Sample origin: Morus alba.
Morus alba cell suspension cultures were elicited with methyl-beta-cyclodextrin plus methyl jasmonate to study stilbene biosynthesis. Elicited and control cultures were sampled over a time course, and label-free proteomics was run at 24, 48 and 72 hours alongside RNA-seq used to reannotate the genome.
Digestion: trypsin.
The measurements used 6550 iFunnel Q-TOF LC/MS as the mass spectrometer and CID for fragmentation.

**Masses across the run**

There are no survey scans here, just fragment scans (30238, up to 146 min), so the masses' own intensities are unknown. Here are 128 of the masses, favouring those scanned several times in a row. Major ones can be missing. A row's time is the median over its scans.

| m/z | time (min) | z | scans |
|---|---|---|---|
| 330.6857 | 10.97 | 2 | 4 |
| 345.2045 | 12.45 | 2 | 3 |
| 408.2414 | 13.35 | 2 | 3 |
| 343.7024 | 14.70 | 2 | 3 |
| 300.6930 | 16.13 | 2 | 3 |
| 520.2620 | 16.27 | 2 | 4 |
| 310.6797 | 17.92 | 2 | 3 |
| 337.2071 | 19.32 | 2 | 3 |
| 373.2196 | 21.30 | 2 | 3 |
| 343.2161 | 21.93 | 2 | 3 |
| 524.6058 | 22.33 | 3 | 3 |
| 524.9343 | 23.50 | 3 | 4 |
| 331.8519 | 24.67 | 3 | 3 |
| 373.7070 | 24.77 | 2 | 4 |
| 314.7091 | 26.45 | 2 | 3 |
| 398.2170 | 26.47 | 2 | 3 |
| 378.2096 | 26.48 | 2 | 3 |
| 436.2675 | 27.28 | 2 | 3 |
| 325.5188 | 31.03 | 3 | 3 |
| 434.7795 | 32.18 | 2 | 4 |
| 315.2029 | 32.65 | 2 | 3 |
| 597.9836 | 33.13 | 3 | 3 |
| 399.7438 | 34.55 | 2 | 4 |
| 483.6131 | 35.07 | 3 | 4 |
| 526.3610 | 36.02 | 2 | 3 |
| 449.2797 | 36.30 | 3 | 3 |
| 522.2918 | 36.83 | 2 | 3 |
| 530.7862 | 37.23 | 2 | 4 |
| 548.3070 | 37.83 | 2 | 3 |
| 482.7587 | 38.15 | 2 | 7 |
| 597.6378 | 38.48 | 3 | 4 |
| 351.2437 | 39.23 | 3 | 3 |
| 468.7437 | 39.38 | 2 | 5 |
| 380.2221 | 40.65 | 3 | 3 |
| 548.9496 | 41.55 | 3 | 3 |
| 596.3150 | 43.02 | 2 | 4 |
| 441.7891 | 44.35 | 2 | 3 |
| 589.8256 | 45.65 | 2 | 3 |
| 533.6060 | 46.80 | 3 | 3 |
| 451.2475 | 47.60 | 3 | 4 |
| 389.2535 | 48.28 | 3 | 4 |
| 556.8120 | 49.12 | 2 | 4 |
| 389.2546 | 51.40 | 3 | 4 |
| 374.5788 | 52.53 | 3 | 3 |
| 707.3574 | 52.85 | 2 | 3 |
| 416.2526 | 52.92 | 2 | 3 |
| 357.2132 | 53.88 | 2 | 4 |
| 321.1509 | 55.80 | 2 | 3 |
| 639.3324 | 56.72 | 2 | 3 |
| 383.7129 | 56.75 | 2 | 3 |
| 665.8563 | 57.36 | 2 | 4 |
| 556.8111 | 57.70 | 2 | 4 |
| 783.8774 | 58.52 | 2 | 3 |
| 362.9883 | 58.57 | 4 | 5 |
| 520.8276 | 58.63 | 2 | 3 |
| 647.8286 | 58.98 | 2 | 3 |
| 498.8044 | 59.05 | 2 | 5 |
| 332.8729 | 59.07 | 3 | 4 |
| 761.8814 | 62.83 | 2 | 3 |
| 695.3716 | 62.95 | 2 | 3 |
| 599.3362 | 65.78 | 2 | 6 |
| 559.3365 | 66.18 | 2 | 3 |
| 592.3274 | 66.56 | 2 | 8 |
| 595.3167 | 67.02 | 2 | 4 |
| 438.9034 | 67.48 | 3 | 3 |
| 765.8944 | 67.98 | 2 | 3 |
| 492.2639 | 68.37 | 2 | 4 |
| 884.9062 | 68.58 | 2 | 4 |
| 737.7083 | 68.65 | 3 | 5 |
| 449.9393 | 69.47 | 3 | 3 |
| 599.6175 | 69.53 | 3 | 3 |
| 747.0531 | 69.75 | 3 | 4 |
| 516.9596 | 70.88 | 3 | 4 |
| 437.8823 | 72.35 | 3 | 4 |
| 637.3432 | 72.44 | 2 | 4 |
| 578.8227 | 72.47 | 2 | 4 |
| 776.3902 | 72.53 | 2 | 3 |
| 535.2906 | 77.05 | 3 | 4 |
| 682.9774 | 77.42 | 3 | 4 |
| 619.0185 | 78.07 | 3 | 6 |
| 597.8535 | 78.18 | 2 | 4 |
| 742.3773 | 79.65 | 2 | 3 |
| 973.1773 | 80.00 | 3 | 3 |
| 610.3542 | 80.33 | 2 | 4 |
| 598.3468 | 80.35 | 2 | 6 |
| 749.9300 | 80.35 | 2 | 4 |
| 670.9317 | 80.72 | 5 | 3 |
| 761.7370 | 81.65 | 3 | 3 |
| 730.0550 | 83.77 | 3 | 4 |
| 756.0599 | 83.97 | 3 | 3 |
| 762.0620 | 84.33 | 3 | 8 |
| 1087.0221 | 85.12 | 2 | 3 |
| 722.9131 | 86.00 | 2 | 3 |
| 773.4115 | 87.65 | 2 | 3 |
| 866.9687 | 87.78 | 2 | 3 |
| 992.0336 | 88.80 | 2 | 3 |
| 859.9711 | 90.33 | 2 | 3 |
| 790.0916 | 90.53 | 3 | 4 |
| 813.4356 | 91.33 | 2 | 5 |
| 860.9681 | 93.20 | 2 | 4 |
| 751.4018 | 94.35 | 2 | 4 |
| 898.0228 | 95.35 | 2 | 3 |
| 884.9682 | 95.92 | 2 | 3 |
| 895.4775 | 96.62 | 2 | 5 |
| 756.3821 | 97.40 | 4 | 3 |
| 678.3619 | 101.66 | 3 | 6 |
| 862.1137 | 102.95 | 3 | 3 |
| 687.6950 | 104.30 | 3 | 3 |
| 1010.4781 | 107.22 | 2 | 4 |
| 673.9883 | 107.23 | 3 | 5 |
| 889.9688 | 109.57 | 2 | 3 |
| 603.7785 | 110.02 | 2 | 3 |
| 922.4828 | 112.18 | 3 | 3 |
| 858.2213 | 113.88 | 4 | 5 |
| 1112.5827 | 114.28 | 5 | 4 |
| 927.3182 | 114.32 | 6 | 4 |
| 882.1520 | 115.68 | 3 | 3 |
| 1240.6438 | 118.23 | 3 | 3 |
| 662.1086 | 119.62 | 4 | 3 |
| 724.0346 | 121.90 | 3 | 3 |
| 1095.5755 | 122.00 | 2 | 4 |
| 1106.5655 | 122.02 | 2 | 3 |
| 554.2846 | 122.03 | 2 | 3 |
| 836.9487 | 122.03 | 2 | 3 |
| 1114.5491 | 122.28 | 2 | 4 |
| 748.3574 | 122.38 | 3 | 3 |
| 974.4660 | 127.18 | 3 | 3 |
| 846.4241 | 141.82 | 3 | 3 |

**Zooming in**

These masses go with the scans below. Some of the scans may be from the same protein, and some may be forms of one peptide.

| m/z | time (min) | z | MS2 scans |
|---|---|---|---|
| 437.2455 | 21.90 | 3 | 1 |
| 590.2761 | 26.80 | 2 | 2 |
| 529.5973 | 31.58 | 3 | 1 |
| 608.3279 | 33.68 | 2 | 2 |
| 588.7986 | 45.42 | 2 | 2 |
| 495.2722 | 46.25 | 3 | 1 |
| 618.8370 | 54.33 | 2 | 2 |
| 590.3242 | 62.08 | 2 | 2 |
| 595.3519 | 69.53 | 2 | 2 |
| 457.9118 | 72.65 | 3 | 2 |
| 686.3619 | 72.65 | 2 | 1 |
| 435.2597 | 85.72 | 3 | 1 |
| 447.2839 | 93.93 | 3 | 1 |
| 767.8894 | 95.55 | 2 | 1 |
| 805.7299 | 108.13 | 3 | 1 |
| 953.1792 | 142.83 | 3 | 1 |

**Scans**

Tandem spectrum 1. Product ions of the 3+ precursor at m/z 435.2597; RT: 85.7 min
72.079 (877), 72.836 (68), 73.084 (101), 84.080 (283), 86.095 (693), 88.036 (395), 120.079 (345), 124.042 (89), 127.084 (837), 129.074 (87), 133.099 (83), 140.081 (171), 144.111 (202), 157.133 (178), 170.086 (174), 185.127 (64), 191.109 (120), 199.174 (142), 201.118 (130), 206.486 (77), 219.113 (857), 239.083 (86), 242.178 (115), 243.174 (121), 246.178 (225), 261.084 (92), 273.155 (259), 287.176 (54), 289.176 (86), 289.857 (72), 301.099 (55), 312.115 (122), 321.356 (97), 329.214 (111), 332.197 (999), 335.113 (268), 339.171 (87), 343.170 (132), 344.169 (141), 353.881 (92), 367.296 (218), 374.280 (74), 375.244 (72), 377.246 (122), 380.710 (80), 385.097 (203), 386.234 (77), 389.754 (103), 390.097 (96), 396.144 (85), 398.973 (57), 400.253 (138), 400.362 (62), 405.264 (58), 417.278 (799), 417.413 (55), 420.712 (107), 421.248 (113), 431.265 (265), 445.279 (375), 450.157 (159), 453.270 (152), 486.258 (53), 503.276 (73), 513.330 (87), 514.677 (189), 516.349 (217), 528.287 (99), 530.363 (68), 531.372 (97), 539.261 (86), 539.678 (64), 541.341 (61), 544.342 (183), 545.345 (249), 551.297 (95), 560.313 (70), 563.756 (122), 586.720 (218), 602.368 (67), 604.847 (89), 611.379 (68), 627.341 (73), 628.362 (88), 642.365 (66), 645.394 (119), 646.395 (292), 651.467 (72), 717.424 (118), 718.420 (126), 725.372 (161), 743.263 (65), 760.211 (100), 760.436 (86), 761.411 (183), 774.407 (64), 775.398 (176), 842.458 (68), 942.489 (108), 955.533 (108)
Proposed peptide: FALLVDDLKVK(carb)
P(correct): 45%
Competing matches: FALLVDDLK(carb)VK, 45%
Identified fragments under the best match: 72.079 is imm V, 84.080 is imm K-NH3, 86.095 is imm L/I, 120.079 is imm F, 219.113 is b2, 332.197 is b3, 380.710 is y6++, 386.234 is y10+++, 400.253 is y3-NH3, 417.278 is y3, 421.248 is y7-H2O++, 445.279 is b4, 513.330 is y4-NH3, 516.349 is a5, 530.363 is y4, 544.342 is b5, 628.362 is y5-NH3, 645.394 is y5, 774.407 is b7, 842.458 is y7-NH3, 955.533 is y8-NH3

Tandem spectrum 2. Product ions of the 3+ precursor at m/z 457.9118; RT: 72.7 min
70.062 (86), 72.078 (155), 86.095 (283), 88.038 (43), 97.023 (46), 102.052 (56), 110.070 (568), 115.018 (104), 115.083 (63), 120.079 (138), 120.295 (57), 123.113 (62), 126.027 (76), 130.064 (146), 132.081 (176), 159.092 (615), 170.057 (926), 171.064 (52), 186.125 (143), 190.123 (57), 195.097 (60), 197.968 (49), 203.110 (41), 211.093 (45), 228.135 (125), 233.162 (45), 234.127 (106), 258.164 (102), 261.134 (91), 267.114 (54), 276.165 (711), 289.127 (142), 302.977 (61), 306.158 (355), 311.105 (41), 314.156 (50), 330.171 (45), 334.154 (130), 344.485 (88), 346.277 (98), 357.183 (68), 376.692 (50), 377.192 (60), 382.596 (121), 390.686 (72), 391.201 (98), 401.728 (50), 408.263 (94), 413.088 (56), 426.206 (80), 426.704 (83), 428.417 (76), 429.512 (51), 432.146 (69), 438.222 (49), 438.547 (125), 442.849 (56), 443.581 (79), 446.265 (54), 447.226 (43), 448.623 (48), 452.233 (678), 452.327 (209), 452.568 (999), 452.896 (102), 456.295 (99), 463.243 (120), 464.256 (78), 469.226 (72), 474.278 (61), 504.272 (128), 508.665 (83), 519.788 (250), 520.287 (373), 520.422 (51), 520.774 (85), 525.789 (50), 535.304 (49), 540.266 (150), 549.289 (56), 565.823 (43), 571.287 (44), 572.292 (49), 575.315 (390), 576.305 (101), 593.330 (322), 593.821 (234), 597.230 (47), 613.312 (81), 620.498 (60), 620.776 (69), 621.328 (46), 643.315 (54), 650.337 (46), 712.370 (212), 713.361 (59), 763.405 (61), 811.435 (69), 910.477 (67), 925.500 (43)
Proposed peptide: WFLNVHAIDTR
P(correct): 99%
Competing matches: none found
Identified fragments: 72.078 is imm V, 86.095 is imm L/I, 88.038 is imm D, 110.070 is imm H, 120.079 is imm F, 159.092 is imm W, 228.135 is int(LN), 276.165 is y2, 306.158 is a2, 334.154 is b2, 391.201 is y3, 426.206 is b7-NH3++, 426.704 is b7-NH3++ M+1, 452.233 is p-NH3+++, 452.568 is p-NH3+++ M+1, 463.243 is y8++, 464.256 is int(LNVH), 504.272 is y4, 519.788 is y9++, 540.266 is b9-NH3++, 575.315 is y5, 593.330 is y10++, 643.315 is b5-NH3, 712.370 is y6, 811.435 is y7, 925.500 is y8

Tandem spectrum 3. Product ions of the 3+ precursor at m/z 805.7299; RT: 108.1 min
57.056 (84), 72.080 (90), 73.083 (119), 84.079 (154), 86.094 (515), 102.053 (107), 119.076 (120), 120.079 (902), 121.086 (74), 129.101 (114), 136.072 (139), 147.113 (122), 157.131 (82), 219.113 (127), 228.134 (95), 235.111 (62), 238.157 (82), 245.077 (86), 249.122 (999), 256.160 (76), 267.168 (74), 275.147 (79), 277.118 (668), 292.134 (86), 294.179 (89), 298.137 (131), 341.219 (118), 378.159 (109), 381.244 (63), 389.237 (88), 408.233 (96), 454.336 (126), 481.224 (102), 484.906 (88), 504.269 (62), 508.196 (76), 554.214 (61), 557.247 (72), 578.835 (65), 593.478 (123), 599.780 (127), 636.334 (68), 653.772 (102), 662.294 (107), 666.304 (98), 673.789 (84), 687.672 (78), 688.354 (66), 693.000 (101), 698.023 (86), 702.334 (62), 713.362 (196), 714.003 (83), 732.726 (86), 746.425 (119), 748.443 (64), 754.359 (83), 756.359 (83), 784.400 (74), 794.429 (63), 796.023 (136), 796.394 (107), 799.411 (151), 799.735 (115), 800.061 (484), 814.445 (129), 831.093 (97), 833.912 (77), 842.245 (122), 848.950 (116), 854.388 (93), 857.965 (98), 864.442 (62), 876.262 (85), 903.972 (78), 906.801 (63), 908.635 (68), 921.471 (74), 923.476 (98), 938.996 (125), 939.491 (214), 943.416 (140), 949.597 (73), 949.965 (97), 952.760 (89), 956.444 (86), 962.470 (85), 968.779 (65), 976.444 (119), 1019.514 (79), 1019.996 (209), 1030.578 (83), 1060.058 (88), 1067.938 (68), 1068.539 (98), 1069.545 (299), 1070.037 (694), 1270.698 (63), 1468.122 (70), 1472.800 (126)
Proposed peptide: FETC(cam)YQ(deam)IALAIKDEVEDLEK
P(correct): 70%
Competing matches: FETC(cam)YQIALAIKDEVEDLEK picked at isotope +1, 5%; another sequence or form, 25%
Identified fragments under the best match: 72.080 is imm V, 86.094 is imm L/I, 102.053 is imm E, 120.079 is imm F, 129.101 is y1-H2O, 147.113 is y1, 245.077 is int(DE), 249.122 is a2, 277.118 is b2, 378.159 is b3, 389.237 is y3, 504.269 is y4, 636.334 is y11-NH3++, 799.735 is p-H2O+++, 800.061 is p-NH3+++, 848.950 is y15-H2O++, 857.965 is y15++, 939.491 is y16++, 956.444 is b16++, 976.444 is y8, 1019.514 is y17++, 1070.037 is y18++, 1472.800 is y13

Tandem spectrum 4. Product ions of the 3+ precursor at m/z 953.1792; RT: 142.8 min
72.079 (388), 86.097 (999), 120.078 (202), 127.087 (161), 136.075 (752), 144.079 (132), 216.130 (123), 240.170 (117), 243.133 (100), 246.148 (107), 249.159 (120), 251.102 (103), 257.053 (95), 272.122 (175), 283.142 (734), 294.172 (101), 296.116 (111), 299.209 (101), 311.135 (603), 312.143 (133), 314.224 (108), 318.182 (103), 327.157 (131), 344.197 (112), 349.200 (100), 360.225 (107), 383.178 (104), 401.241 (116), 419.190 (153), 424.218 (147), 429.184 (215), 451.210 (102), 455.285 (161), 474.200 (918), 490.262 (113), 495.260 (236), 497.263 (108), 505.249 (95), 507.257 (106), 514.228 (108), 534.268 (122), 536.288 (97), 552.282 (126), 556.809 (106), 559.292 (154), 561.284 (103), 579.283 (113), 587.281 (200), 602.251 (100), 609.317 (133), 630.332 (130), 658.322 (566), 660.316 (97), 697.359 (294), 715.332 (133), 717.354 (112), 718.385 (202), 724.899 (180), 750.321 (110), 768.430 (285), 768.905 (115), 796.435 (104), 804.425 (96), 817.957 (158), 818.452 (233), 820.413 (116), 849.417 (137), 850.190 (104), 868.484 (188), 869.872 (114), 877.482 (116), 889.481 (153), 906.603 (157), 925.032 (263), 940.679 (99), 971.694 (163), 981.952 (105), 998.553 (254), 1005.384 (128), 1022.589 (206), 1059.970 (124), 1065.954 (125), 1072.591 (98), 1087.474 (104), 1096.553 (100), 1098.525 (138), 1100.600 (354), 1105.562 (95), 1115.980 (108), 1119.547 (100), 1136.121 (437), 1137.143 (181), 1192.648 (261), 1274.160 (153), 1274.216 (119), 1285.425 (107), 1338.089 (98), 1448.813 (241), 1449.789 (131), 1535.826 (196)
Proposed peptide: YFYIAGFFLTVSPESILLVAEHAAAK
P(correct): 99%
Competing matches: none found
Identified fragments: 72.079 is imm V, 86.097 is imm L/I, 120.078 is imm F, 136.075 is imm Y, 283.142 is a2, 311.135 is b2, 360.225 is y4, 401.241 is int(LTVS), 474.200 is b3, 495.260 is int(FYIA), 559.292 is a4, 587.281 is b4, 658.322 is b5, 697.359 is y7, 715.332 is b6, 724.899 is y14++, 768.430 is y15++, 796.435 is y8, 817.957 is y16++, 818.452 is y16++ M+1, 868.484 is y17++, 925.032 is y18++, 998.553 is y19++, 1022.589 is y10, 1100.600 is y21++, 1136.121 is y22++, 1192.648 is y23++, 1274.216 is y24++, 1448.813 is y14, 1535.826 is y15

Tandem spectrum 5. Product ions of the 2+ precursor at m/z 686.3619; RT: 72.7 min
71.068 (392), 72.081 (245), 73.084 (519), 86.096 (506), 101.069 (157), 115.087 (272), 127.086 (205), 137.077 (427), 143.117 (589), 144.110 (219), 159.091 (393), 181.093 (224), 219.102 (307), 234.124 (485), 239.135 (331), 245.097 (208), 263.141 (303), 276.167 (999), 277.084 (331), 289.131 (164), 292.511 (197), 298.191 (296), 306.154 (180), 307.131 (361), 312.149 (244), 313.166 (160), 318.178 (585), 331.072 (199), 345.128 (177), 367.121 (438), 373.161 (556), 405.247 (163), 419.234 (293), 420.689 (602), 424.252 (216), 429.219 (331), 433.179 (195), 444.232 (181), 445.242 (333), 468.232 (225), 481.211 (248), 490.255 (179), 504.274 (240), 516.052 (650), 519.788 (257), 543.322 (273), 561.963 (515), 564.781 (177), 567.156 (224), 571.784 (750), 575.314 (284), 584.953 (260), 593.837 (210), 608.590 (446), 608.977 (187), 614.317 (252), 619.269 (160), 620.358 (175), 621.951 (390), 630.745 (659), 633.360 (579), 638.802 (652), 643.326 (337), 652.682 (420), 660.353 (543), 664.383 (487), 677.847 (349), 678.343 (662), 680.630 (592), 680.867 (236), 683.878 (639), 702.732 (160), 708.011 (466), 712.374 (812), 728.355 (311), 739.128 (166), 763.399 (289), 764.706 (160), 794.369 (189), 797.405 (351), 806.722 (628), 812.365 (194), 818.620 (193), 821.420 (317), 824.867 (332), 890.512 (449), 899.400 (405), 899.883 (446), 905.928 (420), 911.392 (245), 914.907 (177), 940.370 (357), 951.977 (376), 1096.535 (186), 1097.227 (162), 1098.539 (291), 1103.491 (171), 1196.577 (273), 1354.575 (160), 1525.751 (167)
Same neutral mass as scan 2, in a different charge state and at about the same time. The peaks in common include that scan's y2, y4, y5, y6 and y9++.
Proposed peptide: WFLNVHAIDTR
P(correct): 90%
Competing matches: none found
Identified fragments: 72.081 is imm V, 86.096 is imm L/I, 159.091 is imm W, 276.167 is y2, 306.154 is a2, 504.274 is y4, 519.788 is y9++, 575.314 is y5, 643.326 is b5-NH3, 660.353 is b5, 677.847 is p-NH3++, 712.374 is y6, 797.405 is b6

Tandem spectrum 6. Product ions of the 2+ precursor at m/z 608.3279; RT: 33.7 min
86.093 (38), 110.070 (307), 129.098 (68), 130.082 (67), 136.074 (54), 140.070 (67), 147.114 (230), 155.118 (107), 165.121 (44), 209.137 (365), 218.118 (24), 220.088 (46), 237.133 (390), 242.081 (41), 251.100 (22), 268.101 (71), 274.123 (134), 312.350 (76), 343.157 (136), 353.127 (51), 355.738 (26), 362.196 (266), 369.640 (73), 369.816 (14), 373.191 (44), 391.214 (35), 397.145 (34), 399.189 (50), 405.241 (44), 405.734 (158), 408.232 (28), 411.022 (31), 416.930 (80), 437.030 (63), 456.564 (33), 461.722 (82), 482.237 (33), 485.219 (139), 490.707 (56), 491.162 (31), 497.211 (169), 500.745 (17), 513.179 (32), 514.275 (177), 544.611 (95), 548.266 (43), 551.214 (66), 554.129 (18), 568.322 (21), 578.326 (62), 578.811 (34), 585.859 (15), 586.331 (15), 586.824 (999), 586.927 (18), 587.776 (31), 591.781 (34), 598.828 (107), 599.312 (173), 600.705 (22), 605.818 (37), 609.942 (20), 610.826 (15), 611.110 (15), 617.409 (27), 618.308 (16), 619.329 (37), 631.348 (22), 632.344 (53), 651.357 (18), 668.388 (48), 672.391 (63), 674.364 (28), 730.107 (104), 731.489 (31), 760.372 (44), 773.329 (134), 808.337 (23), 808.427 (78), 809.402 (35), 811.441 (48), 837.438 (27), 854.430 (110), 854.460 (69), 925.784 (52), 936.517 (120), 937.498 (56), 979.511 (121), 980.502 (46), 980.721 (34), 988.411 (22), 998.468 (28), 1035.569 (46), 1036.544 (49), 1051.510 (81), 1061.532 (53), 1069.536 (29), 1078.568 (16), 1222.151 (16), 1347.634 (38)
Proposed peptide: HVK(carb)FLADGSAK
P(correct): 90%
Competing matches: none found
Identified fragments: 110.070 is imm H, 147.114 is y1, 209.137 is a2, 237.133 is b2, 391.214 is b3-NH3, 408.232 is b3, 548.266 is y6, 599.312 is p-H2O++, 651.357 is b5-NH3, 668.388 is b5, 808.427 is y8, 837.438 is b7-NH3, 854.460 is b7, 979.511 is y9, 980.502 is b9-H2O, 1069.536 is b10, 1078.568 is y10

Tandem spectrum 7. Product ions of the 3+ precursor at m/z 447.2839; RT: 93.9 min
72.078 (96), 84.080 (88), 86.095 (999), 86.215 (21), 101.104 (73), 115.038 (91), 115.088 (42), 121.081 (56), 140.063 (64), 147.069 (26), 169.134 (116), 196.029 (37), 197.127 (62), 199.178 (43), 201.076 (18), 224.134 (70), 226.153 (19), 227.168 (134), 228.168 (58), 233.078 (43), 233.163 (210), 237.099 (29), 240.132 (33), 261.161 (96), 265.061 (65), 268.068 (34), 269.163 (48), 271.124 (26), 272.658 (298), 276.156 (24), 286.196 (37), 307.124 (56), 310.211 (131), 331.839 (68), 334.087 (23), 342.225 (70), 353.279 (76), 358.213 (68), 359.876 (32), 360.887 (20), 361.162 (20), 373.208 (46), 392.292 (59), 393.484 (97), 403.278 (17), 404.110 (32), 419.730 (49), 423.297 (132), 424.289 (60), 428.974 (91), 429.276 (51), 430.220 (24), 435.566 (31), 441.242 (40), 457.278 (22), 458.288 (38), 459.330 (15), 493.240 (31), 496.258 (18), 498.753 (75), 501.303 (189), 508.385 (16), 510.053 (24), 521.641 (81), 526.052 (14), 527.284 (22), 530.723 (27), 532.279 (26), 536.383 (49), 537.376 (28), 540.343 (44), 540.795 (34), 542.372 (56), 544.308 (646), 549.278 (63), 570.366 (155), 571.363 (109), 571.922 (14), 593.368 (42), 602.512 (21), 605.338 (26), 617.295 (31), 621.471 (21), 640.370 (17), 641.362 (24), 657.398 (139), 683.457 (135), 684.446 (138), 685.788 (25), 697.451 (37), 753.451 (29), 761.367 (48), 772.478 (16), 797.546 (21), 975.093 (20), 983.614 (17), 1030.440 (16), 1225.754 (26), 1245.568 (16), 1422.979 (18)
Proposed peptide: LFPVILLPK(carb)EK
P(correct): 65%
Competing matches: LFPVILLPKEK(carb), 25%
Identified fragments under the best match: 84.080 is imm K-NH3, 86.095 is imm L/I, 224.134 is y3++, 233.163 is a2, 261.161 is b2, 269.163 is int(PK(carb)), 272.658 is y4++, 276.156 is y2, 310.211 is int(PVI), 358.213 is b3, 423.297 is int(PVIL), 457.278 is b4, 527.284 is y4-NH3, 536.383 is int(PVILL), 540.343 is y9++, 542.372 is a5, 544.308 is y4, 570.366 is b5, 640.370 is y5-NH3, 657.398 is y5, 683.457 is b6, 753.451 is y6-NH3

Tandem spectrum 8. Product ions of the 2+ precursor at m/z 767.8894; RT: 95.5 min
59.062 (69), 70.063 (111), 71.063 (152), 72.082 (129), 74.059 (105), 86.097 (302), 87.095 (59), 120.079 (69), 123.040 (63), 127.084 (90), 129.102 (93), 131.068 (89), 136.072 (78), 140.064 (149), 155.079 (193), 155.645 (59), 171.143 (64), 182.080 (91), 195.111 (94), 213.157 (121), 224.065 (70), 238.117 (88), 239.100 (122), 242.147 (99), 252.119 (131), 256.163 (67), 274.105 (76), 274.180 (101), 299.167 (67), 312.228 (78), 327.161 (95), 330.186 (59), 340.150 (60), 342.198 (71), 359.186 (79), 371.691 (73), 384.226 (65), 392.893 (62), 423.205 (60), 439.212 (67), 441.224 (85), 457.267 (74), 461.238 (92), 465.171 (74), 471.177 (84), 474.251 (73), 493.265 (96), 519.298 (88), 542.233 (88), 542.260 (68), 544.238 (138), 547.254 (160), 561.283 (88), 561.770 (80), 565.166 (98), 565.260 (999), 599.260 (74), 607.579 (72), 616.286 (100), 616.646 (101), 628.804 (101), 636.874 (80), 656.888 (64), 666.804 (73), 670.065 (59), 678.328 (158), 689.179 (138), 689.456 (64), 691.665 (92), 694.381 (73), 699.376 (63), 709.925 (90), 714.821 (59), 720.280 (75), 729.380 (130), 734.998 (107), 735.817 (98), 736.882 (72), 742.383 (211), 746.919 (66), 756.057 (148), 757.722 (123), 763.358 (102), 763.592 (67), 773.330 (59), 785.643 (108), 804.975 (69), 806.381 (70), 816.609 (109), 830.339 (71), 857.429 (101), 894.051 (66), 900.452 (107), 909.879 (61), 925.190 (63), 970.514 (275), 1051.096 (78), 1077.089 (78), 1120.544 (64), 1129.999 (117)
Proposed peptide: VAQWMLQIPGATGY
P(correct): 99%
Competing matches: none found
Identified fragments: 70.063 is imm P, 72.082 is imm V, 74.059 is imm T, 86.097 is imm L/I, 136.072 is imm Y, 182.080 is y1, 239.100 is y2, 299.167 is b3, 340.150 is y3, 547.254 is y6-H2O, 565.260 is y6, 599.260 is b5-NH3, 616.286 is b5, 729.380 is b6, 857.429 is b7, 970.514 is b8

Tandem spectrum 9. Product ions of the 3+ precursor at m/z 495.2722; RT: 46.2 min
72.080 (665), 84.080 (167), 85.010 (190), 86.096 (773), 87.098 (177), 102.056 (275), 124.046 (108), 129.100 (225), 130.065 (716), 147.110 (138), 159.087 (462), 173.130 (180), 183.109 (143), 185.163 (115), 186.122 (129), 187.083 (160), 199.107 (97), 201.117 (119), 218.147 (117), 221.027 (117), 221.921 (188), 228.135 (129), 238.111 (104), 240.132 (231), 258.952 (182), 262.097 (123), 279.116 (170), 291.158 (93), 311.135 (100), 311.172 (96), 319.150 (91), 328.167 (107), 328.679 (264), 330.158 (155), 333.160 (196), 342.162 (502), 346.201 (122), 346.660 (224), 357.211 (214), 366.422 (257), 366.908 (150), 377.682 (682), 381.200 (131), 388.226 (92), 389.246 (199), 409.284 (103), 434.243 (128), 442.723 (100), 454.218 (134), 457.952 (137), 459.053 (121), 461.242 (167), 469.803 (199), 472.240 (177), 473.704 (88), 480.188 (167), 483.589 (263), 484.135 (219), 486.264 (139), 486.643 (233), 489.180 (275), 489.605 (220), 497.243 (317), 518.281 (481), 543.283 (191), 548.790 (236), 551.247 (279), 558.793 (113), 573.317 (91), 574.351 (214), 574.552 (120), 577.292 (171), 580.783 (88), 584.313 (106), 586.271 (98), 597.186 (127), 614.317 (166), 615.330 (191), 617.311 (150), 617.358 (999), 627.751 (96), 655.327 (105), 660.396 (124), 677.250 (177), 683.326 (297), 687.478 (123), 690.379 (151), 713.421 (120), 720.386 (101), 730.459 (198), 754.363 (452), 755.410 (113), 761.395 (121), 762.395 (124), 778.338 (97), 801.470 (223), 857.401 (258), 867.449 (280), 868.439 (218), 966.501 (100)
Proposed peptide: RPENWALVEK(carb)AK
P(correct): 90%
Competing matches: none found
Identified fragments: 72.080 is imm V, 84.080 is imm K-NH3, 86.096 is imm L/I, 87.098 is imm L/I M+1, 129.100 is y1-H2O, 147.110 is y1, 218.147 is y2, 333.160 is b5-H2O++, 342.162 is b5++, 357.211 is y6-NH3++, 377.682 is b6++, 389.246 is y3, 489.605 is p-NH3+++, 497.243 is b4, 518.281 is y4, 617.358 is y5, 655.327 is a5, 683.326 is b5, 713.421 is y6-NH3, 730.459 is y6, 754.363 is b6, 801.470 is y7, 867.449 is b7, 966.501 is b8

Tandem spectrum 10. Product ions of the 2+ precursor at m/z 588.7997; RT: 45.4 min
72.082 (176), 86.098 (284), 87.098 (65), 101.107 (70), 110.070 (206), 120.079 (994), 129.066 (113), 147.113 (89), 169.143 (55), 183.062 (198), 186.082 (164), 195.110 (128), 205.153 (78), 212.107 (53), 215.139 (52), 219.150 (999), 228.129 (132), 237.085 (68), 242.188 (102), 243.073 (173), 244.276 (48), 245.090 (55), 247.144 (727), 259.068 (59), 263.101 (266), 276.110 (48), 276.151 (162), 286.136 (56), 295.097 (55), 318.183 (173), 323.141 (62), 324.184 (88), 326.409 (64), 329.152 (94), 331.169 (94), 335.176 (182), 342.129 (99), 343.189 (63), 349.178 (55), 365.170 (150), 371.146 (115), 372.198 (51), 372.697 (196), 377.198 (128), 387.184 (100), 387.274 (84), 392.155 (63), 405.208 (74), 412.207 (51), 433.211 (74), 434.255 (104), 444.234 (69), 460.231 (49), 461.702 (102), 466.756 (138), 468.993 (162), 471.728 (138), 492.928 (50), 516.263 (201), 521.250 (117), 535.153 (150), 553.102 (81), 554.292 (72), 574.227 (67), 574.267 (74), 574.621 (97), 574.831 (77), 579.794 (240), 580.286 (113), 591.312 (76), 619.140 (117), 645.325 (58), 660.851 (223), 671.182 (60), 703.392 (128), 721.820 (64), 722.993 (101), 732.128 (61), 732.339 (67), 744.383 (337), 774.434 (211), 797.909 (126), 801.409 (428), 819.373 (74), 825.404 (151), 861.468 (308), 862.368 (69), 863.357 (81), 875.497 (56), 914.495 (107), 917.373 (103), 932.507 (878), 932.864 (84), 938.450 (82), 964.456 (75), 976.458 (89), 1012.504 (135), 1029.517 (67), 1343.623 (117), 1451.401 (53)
Proposed peptide: FDLGPGSVQEK
P(correct): 99%
Competing matches: none found
Identified fragments: 72.082 is imm V, 86.098 is imm L/I, 101.107 is imm K, 120.079 is imm F, 147.113 is y1, 245.090 is b2-H2O, 263.101 is b2, 276.151 is y2, 372.697 is y7++, 387.184 is y3-NH3, 405.208 is a4, 433.211 is b4, 579.794 is p-H2O++, 580.286 is p-NH3++, 744.383 is y7, 801.409 is y8, 914.495 is y9, 1012.504 is y10-NH3, 1029.517 is y10

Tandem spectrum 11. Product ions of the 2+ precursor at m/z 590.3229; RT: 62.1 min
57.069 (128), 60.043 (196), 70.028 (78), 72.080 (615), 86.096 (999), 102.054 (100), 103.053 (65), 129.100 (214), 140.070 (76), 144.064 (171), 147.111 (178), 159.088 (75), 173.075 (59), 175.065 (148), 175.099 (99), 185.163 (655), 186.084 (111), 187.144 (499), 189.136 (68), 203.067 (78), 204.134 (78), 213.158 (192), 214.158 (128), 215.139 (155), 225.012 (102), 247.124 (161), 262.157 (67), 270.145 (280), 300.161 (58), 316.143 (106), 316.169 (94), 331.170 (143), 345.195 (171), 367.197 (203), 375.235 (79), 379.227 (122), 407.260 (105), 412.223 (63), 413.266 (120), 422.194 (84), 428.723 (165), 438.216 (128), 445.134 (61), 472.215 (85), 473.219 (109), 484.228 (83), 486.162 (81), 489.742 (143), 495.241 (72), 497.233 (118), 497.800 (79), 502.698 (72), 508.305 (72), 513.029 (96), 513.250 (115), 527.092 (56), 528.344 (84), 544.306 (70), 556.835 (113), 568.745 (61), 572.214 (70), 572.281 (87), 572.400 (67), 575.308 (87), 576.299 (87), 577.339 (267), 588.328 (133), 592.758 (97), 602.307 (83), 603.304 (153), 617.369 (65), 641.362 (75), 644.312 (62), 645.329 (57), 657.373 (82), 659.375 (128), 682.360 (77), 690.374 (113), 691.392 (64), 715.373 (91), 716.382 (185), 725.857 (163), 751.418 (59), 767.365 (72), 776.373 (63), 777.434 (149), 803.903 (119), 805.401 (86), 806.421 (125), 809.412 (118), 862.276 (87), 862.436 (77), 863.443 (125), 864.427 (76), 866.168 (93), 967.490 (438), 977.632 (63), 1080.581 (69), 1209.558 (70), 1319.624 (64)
Proposed peptide: VLCSSIPIYGK
P(correct): 99%
Competing matches: none found
Identified fragments: 60.043 is imm S, 72.080 is imm V, 86.096 is imm L/I, 147.111 is y1, 185.163 is a2, 204.134 is y2, 213.158 is b2, 316.169 is b3, 367.197 is y3, 472.215 is b5-H2O, 577.339 is y5, 682.360 is b7-H2O, 967.490 is y9, 1080.581 is y10

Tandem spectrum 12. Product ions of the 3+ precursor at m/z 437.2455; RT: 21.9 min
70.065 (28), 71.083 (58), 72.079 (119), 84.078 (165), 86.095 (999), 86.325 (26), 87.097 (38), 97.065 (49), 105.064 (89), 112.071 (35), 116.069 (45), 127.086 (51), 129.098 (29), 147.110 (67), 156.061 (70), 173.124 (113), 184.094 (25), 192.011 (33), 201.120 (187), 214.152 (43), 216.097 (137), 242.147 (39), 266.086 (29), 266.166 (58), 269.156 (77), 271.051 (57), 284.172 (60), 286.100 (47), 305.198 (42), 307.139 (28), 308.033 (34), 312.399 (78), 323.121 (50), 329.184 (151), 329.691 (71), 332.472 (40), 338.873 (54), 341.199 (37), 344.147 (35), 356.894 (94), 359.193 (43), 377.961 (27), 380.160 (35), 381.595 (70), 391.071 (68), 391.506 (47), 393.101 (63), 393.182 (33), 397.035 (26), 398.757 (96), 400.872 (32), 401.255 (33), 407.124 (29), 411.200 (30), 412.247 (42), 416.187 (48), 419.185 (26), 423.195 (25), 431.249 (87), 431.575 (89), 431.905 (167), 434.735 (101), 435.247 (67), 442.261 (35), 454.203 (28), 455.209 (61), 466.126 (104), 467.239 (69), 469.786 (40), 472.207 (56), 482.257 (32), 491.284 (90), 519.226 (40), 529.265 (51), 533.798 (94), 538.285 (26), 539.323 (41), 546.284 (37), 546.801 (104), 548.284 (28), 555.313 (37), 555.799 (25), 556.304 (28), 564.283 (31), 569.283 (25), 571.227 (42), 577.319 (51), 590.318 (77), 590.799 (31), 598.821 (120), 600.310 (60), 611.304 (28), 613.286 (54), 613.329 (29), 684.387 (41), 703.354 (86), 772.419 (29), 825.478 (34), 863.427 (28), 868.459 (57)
Proposed peptide: ISQLPK(carb)ASGTHK
P(correct): 85%
Competing matches: another sequence or form, 15%
Identified fragments: 70.065 is imm P, 86.095 is imm L/I, 87.097 is imm L/I M+1, 201.120 is b2, 216.097 is int(ASG), 284.172 is y2, 329.184 is b3, 431.249 is p-H2O+++, 431.575 is p-NH3+++, 434.735 is y8++, 442.261 is b4, 491.284 is y9++, 529.265 is y5, 539.323 is b5, 546.801 is y10-NH3++, 555.313 is y10++, 590.318 is y11-NH3++, 598.821 is y11++, 600.310 is y6, 868.459 is y8

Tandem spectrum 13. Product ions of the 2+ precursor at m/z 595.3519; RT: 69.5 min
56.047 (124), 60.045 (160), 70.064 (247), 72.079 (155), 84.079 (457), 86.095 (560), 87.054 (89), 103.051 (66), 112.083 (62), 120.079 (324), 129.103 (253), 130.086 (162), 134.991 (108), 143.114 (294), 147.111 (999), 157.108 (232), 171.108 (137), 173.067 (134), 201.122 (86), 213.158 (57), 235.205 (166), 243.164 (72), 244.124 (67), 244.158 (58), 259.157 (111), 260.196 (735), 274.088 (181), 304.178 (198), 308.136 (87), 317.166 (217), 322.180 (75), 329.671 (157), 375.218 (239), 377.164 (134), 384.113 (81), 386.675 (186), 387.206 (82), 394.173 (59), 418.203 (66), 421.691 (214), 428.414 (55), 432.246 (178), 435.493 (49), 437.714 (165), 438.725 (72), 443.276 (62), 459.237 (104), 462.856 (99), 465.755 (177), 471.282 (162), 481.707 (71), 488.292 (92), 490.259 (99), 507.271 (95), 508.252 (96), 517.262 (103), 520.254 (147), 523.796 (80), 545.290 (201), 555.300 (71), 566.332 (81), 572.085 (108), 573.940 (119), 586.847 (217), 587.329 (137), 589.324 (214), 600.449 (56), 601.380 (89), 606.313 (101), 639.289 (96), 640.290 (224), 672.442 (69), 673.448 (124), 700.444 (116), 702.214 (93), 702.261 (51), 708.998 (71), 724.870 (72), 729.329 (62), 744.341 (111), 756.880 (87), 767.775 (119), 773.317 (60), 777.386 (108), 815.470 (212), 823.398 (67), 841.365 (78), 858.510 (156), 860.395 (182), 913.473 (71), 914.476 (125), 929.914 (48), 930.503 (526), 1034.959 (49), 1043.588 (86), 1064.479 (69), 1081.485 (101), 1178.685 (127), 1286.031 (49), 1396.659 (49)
Proposed peptide: RFALLVDDLK
P(correct): 99%
Competing matches: none found
Identified fragments: 72.079 is imm V, 84.079 is imm K-NH3, 86.095 is imm L/I, 120.079 is imm F, 129.103 is y1-H2O, 130.086 is y1-NH3, 147.111 is y1, 260.196 is y2, 304.178 is b2, 375.218 is b3, 465.755 is b8++, 488.292 is b4, 490.259 is y4, 586.847 is p-NH3++, 589.324 is y5, 601.380 is b5, 700.444 is b6, 815.470 is b7, 913.473 is b8-NH3, 930.503 is b8, 1043.588 is b9

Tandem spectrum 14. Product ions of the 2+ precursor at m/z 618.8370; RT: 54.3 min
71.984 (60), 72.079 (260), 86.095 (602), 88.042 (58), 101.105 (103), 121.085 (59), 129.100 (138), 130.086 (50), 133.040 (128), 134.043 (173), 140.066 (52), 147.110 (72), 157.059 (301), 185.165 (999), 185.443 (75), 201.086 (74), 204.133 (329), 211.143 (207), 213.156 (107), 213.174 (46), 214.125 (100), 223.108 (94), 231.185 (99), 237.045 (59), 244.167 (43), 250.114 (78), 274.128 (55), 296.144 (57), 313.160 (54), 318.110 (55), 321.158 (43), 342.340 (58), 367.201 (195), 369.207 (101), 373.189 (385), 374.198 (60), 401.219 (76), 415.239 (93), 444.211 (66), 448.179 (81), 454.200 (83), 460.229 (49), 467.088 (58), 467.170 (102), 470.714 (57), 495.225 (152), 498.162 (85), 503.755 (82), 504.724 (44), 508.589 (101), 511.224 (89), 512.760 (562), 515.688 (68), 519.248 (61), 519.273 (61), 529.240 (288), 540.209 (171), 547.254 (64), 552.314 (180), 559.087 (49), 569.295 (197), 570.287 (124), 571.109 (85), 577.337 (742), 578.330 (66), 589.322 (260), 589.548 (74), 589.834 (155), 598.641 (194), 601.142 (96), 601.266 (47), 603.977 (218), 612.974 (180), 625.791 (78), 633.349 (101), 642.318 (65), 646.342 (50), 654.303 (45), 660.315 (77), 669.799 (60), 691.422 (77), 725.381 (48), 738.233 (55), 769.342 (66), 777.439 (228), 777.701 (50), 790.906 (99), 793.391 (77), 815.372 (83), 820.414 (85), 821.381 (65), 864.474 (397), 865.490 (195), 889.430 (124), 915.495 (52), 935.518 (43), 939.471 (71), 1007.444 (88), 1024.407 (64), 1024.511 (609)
Relative to scan 11, the neutral mass is about 57.03 Da heavier. Shared peaks include that scan's b2, y2, y3 and y5. Shifted by that mass: scan 11's b3 to 373.189, y9 to 1024.511.
Proposed peptide: VLC(cam)SSIPIYGK
P(correct): 65%
Competing matches: VIC(cam)SSIPIYGK, 30%
Identified fragments under the best match: 72.079 is imm V, 86.095 is imm L/I, 129.100 is y1-H2O, 130.086 is y1-NH3, 185.165 is a2, 204.133 is y2, 211.143 is int(IP), 213.156 is b2, 367.201 is y3, 373.189 is b3, 460.229 is b4, 503.755 is y9-H2O++, 512.760 is y9++, 529.240 is b5-H2O, 547.254 is b5, 569.295 is y10++, 577.337 is y5, 642.318 is b6-H2O, 777.439 is y7, 864.474 is y8, 1024.511 is y9

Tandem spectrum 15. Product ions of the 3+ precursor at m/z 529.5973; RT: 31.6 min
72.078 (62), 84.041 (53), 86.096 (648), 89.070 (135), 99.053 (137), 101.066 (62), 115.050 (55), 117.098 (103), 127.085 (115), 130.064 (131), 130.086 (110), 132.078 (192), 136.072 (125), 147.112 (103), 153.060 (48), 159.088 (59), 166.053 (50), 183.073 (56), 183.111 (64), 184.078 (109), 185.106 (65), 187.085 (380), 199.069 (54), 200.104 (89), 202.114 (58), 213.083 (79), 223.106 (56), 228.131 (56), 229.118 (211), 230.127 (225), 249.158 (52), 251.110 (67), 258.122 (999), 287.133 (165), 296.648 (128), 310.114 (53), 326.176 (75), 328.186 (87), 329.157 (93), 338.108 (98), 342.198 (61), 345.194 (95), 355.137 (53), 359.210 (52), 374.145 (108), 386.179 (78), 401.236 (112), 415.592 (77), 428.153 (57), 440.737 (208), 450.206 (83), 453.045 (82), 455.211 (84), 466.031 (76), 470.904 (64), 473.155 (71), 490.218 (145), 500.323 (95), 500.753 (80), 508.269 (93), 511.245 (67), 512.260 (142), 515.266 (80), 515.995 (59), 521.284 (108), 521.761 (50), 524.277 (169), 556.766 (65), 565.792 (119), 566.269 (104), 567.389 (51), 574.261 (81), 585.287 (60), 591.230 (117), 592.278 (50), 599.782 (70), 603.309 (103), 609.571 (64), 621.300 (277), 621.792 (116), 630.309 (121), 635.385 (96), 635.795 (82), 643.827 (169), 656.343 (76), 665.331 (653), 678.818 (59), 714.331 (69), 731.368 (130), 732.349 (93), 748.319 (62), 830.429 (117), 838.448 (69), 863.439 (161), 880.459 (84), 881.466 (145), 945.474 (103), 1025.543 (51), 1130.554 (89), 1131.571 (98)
Proposed peptide: none found

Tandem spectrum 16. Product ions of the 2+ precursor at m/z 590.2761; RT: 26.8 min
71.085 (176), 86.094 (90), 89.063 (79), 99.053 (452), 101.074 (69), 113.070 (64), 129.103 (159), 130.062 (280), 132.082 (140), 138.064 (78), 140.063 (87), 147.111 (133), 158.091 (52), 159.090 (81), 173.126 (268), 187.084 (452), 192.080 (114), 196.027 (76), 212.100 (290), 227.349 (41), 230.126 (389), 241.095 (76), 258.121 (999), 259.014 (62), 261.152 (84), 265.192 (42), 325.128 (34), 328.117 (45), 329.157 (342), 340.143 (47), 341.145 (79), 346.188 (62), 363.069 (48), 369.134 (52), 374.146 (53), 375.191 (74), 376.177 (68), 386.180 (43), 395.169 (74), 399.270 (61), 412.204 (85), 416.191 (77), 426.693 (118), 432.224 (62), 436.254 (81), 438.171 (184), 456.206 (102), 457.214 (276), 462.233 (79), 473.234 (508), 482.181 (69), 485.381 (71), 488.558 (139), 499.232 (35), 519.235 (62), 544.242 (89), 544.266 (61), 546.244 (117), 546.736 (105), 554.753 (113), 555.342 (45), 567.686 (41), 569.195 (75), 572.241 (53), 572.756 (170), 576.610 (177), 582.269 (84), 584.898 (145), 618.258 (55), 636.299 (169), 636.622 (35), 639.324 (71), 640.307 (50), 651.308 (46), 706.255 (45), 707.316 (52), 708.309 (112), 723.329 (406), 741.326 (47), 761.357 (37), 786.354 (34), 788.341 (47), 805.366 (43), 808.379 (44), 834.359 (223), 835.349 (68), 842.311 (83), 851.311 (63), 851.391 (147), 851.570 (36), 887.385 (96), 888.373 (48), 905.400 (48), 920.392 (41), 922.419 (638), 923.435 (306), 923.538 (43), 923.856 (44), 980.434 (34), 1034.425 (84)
Proposed peptide: AWAQSYPDNK
P(correct): 99%
Competing matches: none found
Identified fragments: 129.103 is y1-H2O, 147.111 is y1, 159.090 is imm W, 230.126 is a2, 258.121 is b2, 261.152 is y2, 329.157 is b3, 376.177 is y3, 386.180 is int(WAQ), 456.206 is y4-NH3, 457.214 is b4, 473.234 is y4, 544.242 is b5, 546.244 is y9-NH3++, 554.753 is y9++, 636.299 is y5, 707.316 is b6, 723.329 is y6, 786.354 is b7-H2O, 834.359 is y7-NH3, 851.391 is y7, 905.400 is y8-NH3, 922.419 is y8

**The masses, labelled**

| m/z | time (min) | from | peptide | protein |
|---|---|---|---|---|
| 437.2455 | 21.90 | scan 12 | ISQLPK(carb)ASGTHK | Adenosine kinase (W9SI26) |
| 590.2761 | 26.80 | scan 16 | AWAQSYPDNK | Glutaredoxin-dependent peroxiredoxin (W9SEV0) |
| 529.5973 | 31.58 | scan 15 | unknown | - |
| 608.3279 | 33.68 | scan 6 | HVK(carb)FLADGSAK | Glutaredoxin-dependent peroxiredoxin (W9SEV0) |
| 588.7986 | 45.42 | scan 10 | FDLGPGSVQEK | a variant or close relative of Stress up-regulated Nod 19 protein (W9RZ49) |
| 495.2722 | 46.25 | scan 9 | RPENWALVEK(carb)AK | Adenosine kinase (W9SI26) |
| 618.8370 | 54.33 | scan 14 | VLC(cam)SSIPIYGK (I or L uncertain) | Stress up-regulated Nod 19 protein (W9RZ49) |
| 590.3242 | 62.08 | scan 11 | VLCSSIPIYGK | Stress up-regulated Nod 19 protein (W9RZ49) |
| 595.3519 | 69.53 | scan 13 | RFALLVDDLK | Glutaredoxin-dependent peroxiredoxin (W9SEV0) |
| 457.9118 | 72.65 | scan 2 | WFLNVHAIDTR | Stress up-regulated Nod 19 protein (W9RZ49) |
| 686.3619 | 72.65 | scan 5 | WFLNVHAIDTR | Stress up-regulated Nod 19 protein (W9RZ49) |
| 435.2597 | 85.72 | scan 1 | FALLVDDLKVK(carb) (site uncertain) | Glutaredoxin-dependent peroxiredoxin (W9SEV0) |
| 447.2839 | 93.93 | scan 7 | LFPVILLPK(carb)EK (site uncertain) | Adenosine kinase (W9SI26) |
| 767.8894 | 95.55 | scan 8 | VAQWMLQIPGATGY | Adenosine kinase (W9SI26) |
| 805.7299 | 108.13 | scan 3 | FETC(cam)YQ(deam)IALAIKDEVEDLEK (uncertain) | 5-methyltetrahydropteroyltriglutamate--homocysteine S-methyltransferase (W9R640), if the peptide is right |
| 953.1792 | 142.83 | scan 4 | YFYIAGFFLTVSPESILLVAEHAAAK | Adenosine kinase (W9SI26) |

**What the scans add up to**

- Scans 1, 6, 13 and 16: 4 peptides of Glutaredoxin-dependent peroxiredoxin (L484_001936, W9SEV0, Morus notabilis). These scans cover residues 87-107 and 129-140 of its 162 residues.
- Scans 2, 5, 10, 11 and 14: 3 peptides of Stress up-regulated Nod 19 protein (L484_011611, W9RZ49, Morus notabilis) or of its close relatives.
- Scans 4, 7, 8, 9 and 12: 5 peptides of Adenosine kinase (L484_013051, W9SI26, Morus notabilis). These scans cover residues 70-83, 148-185, 244-255 and 277-287 of its 341 residues.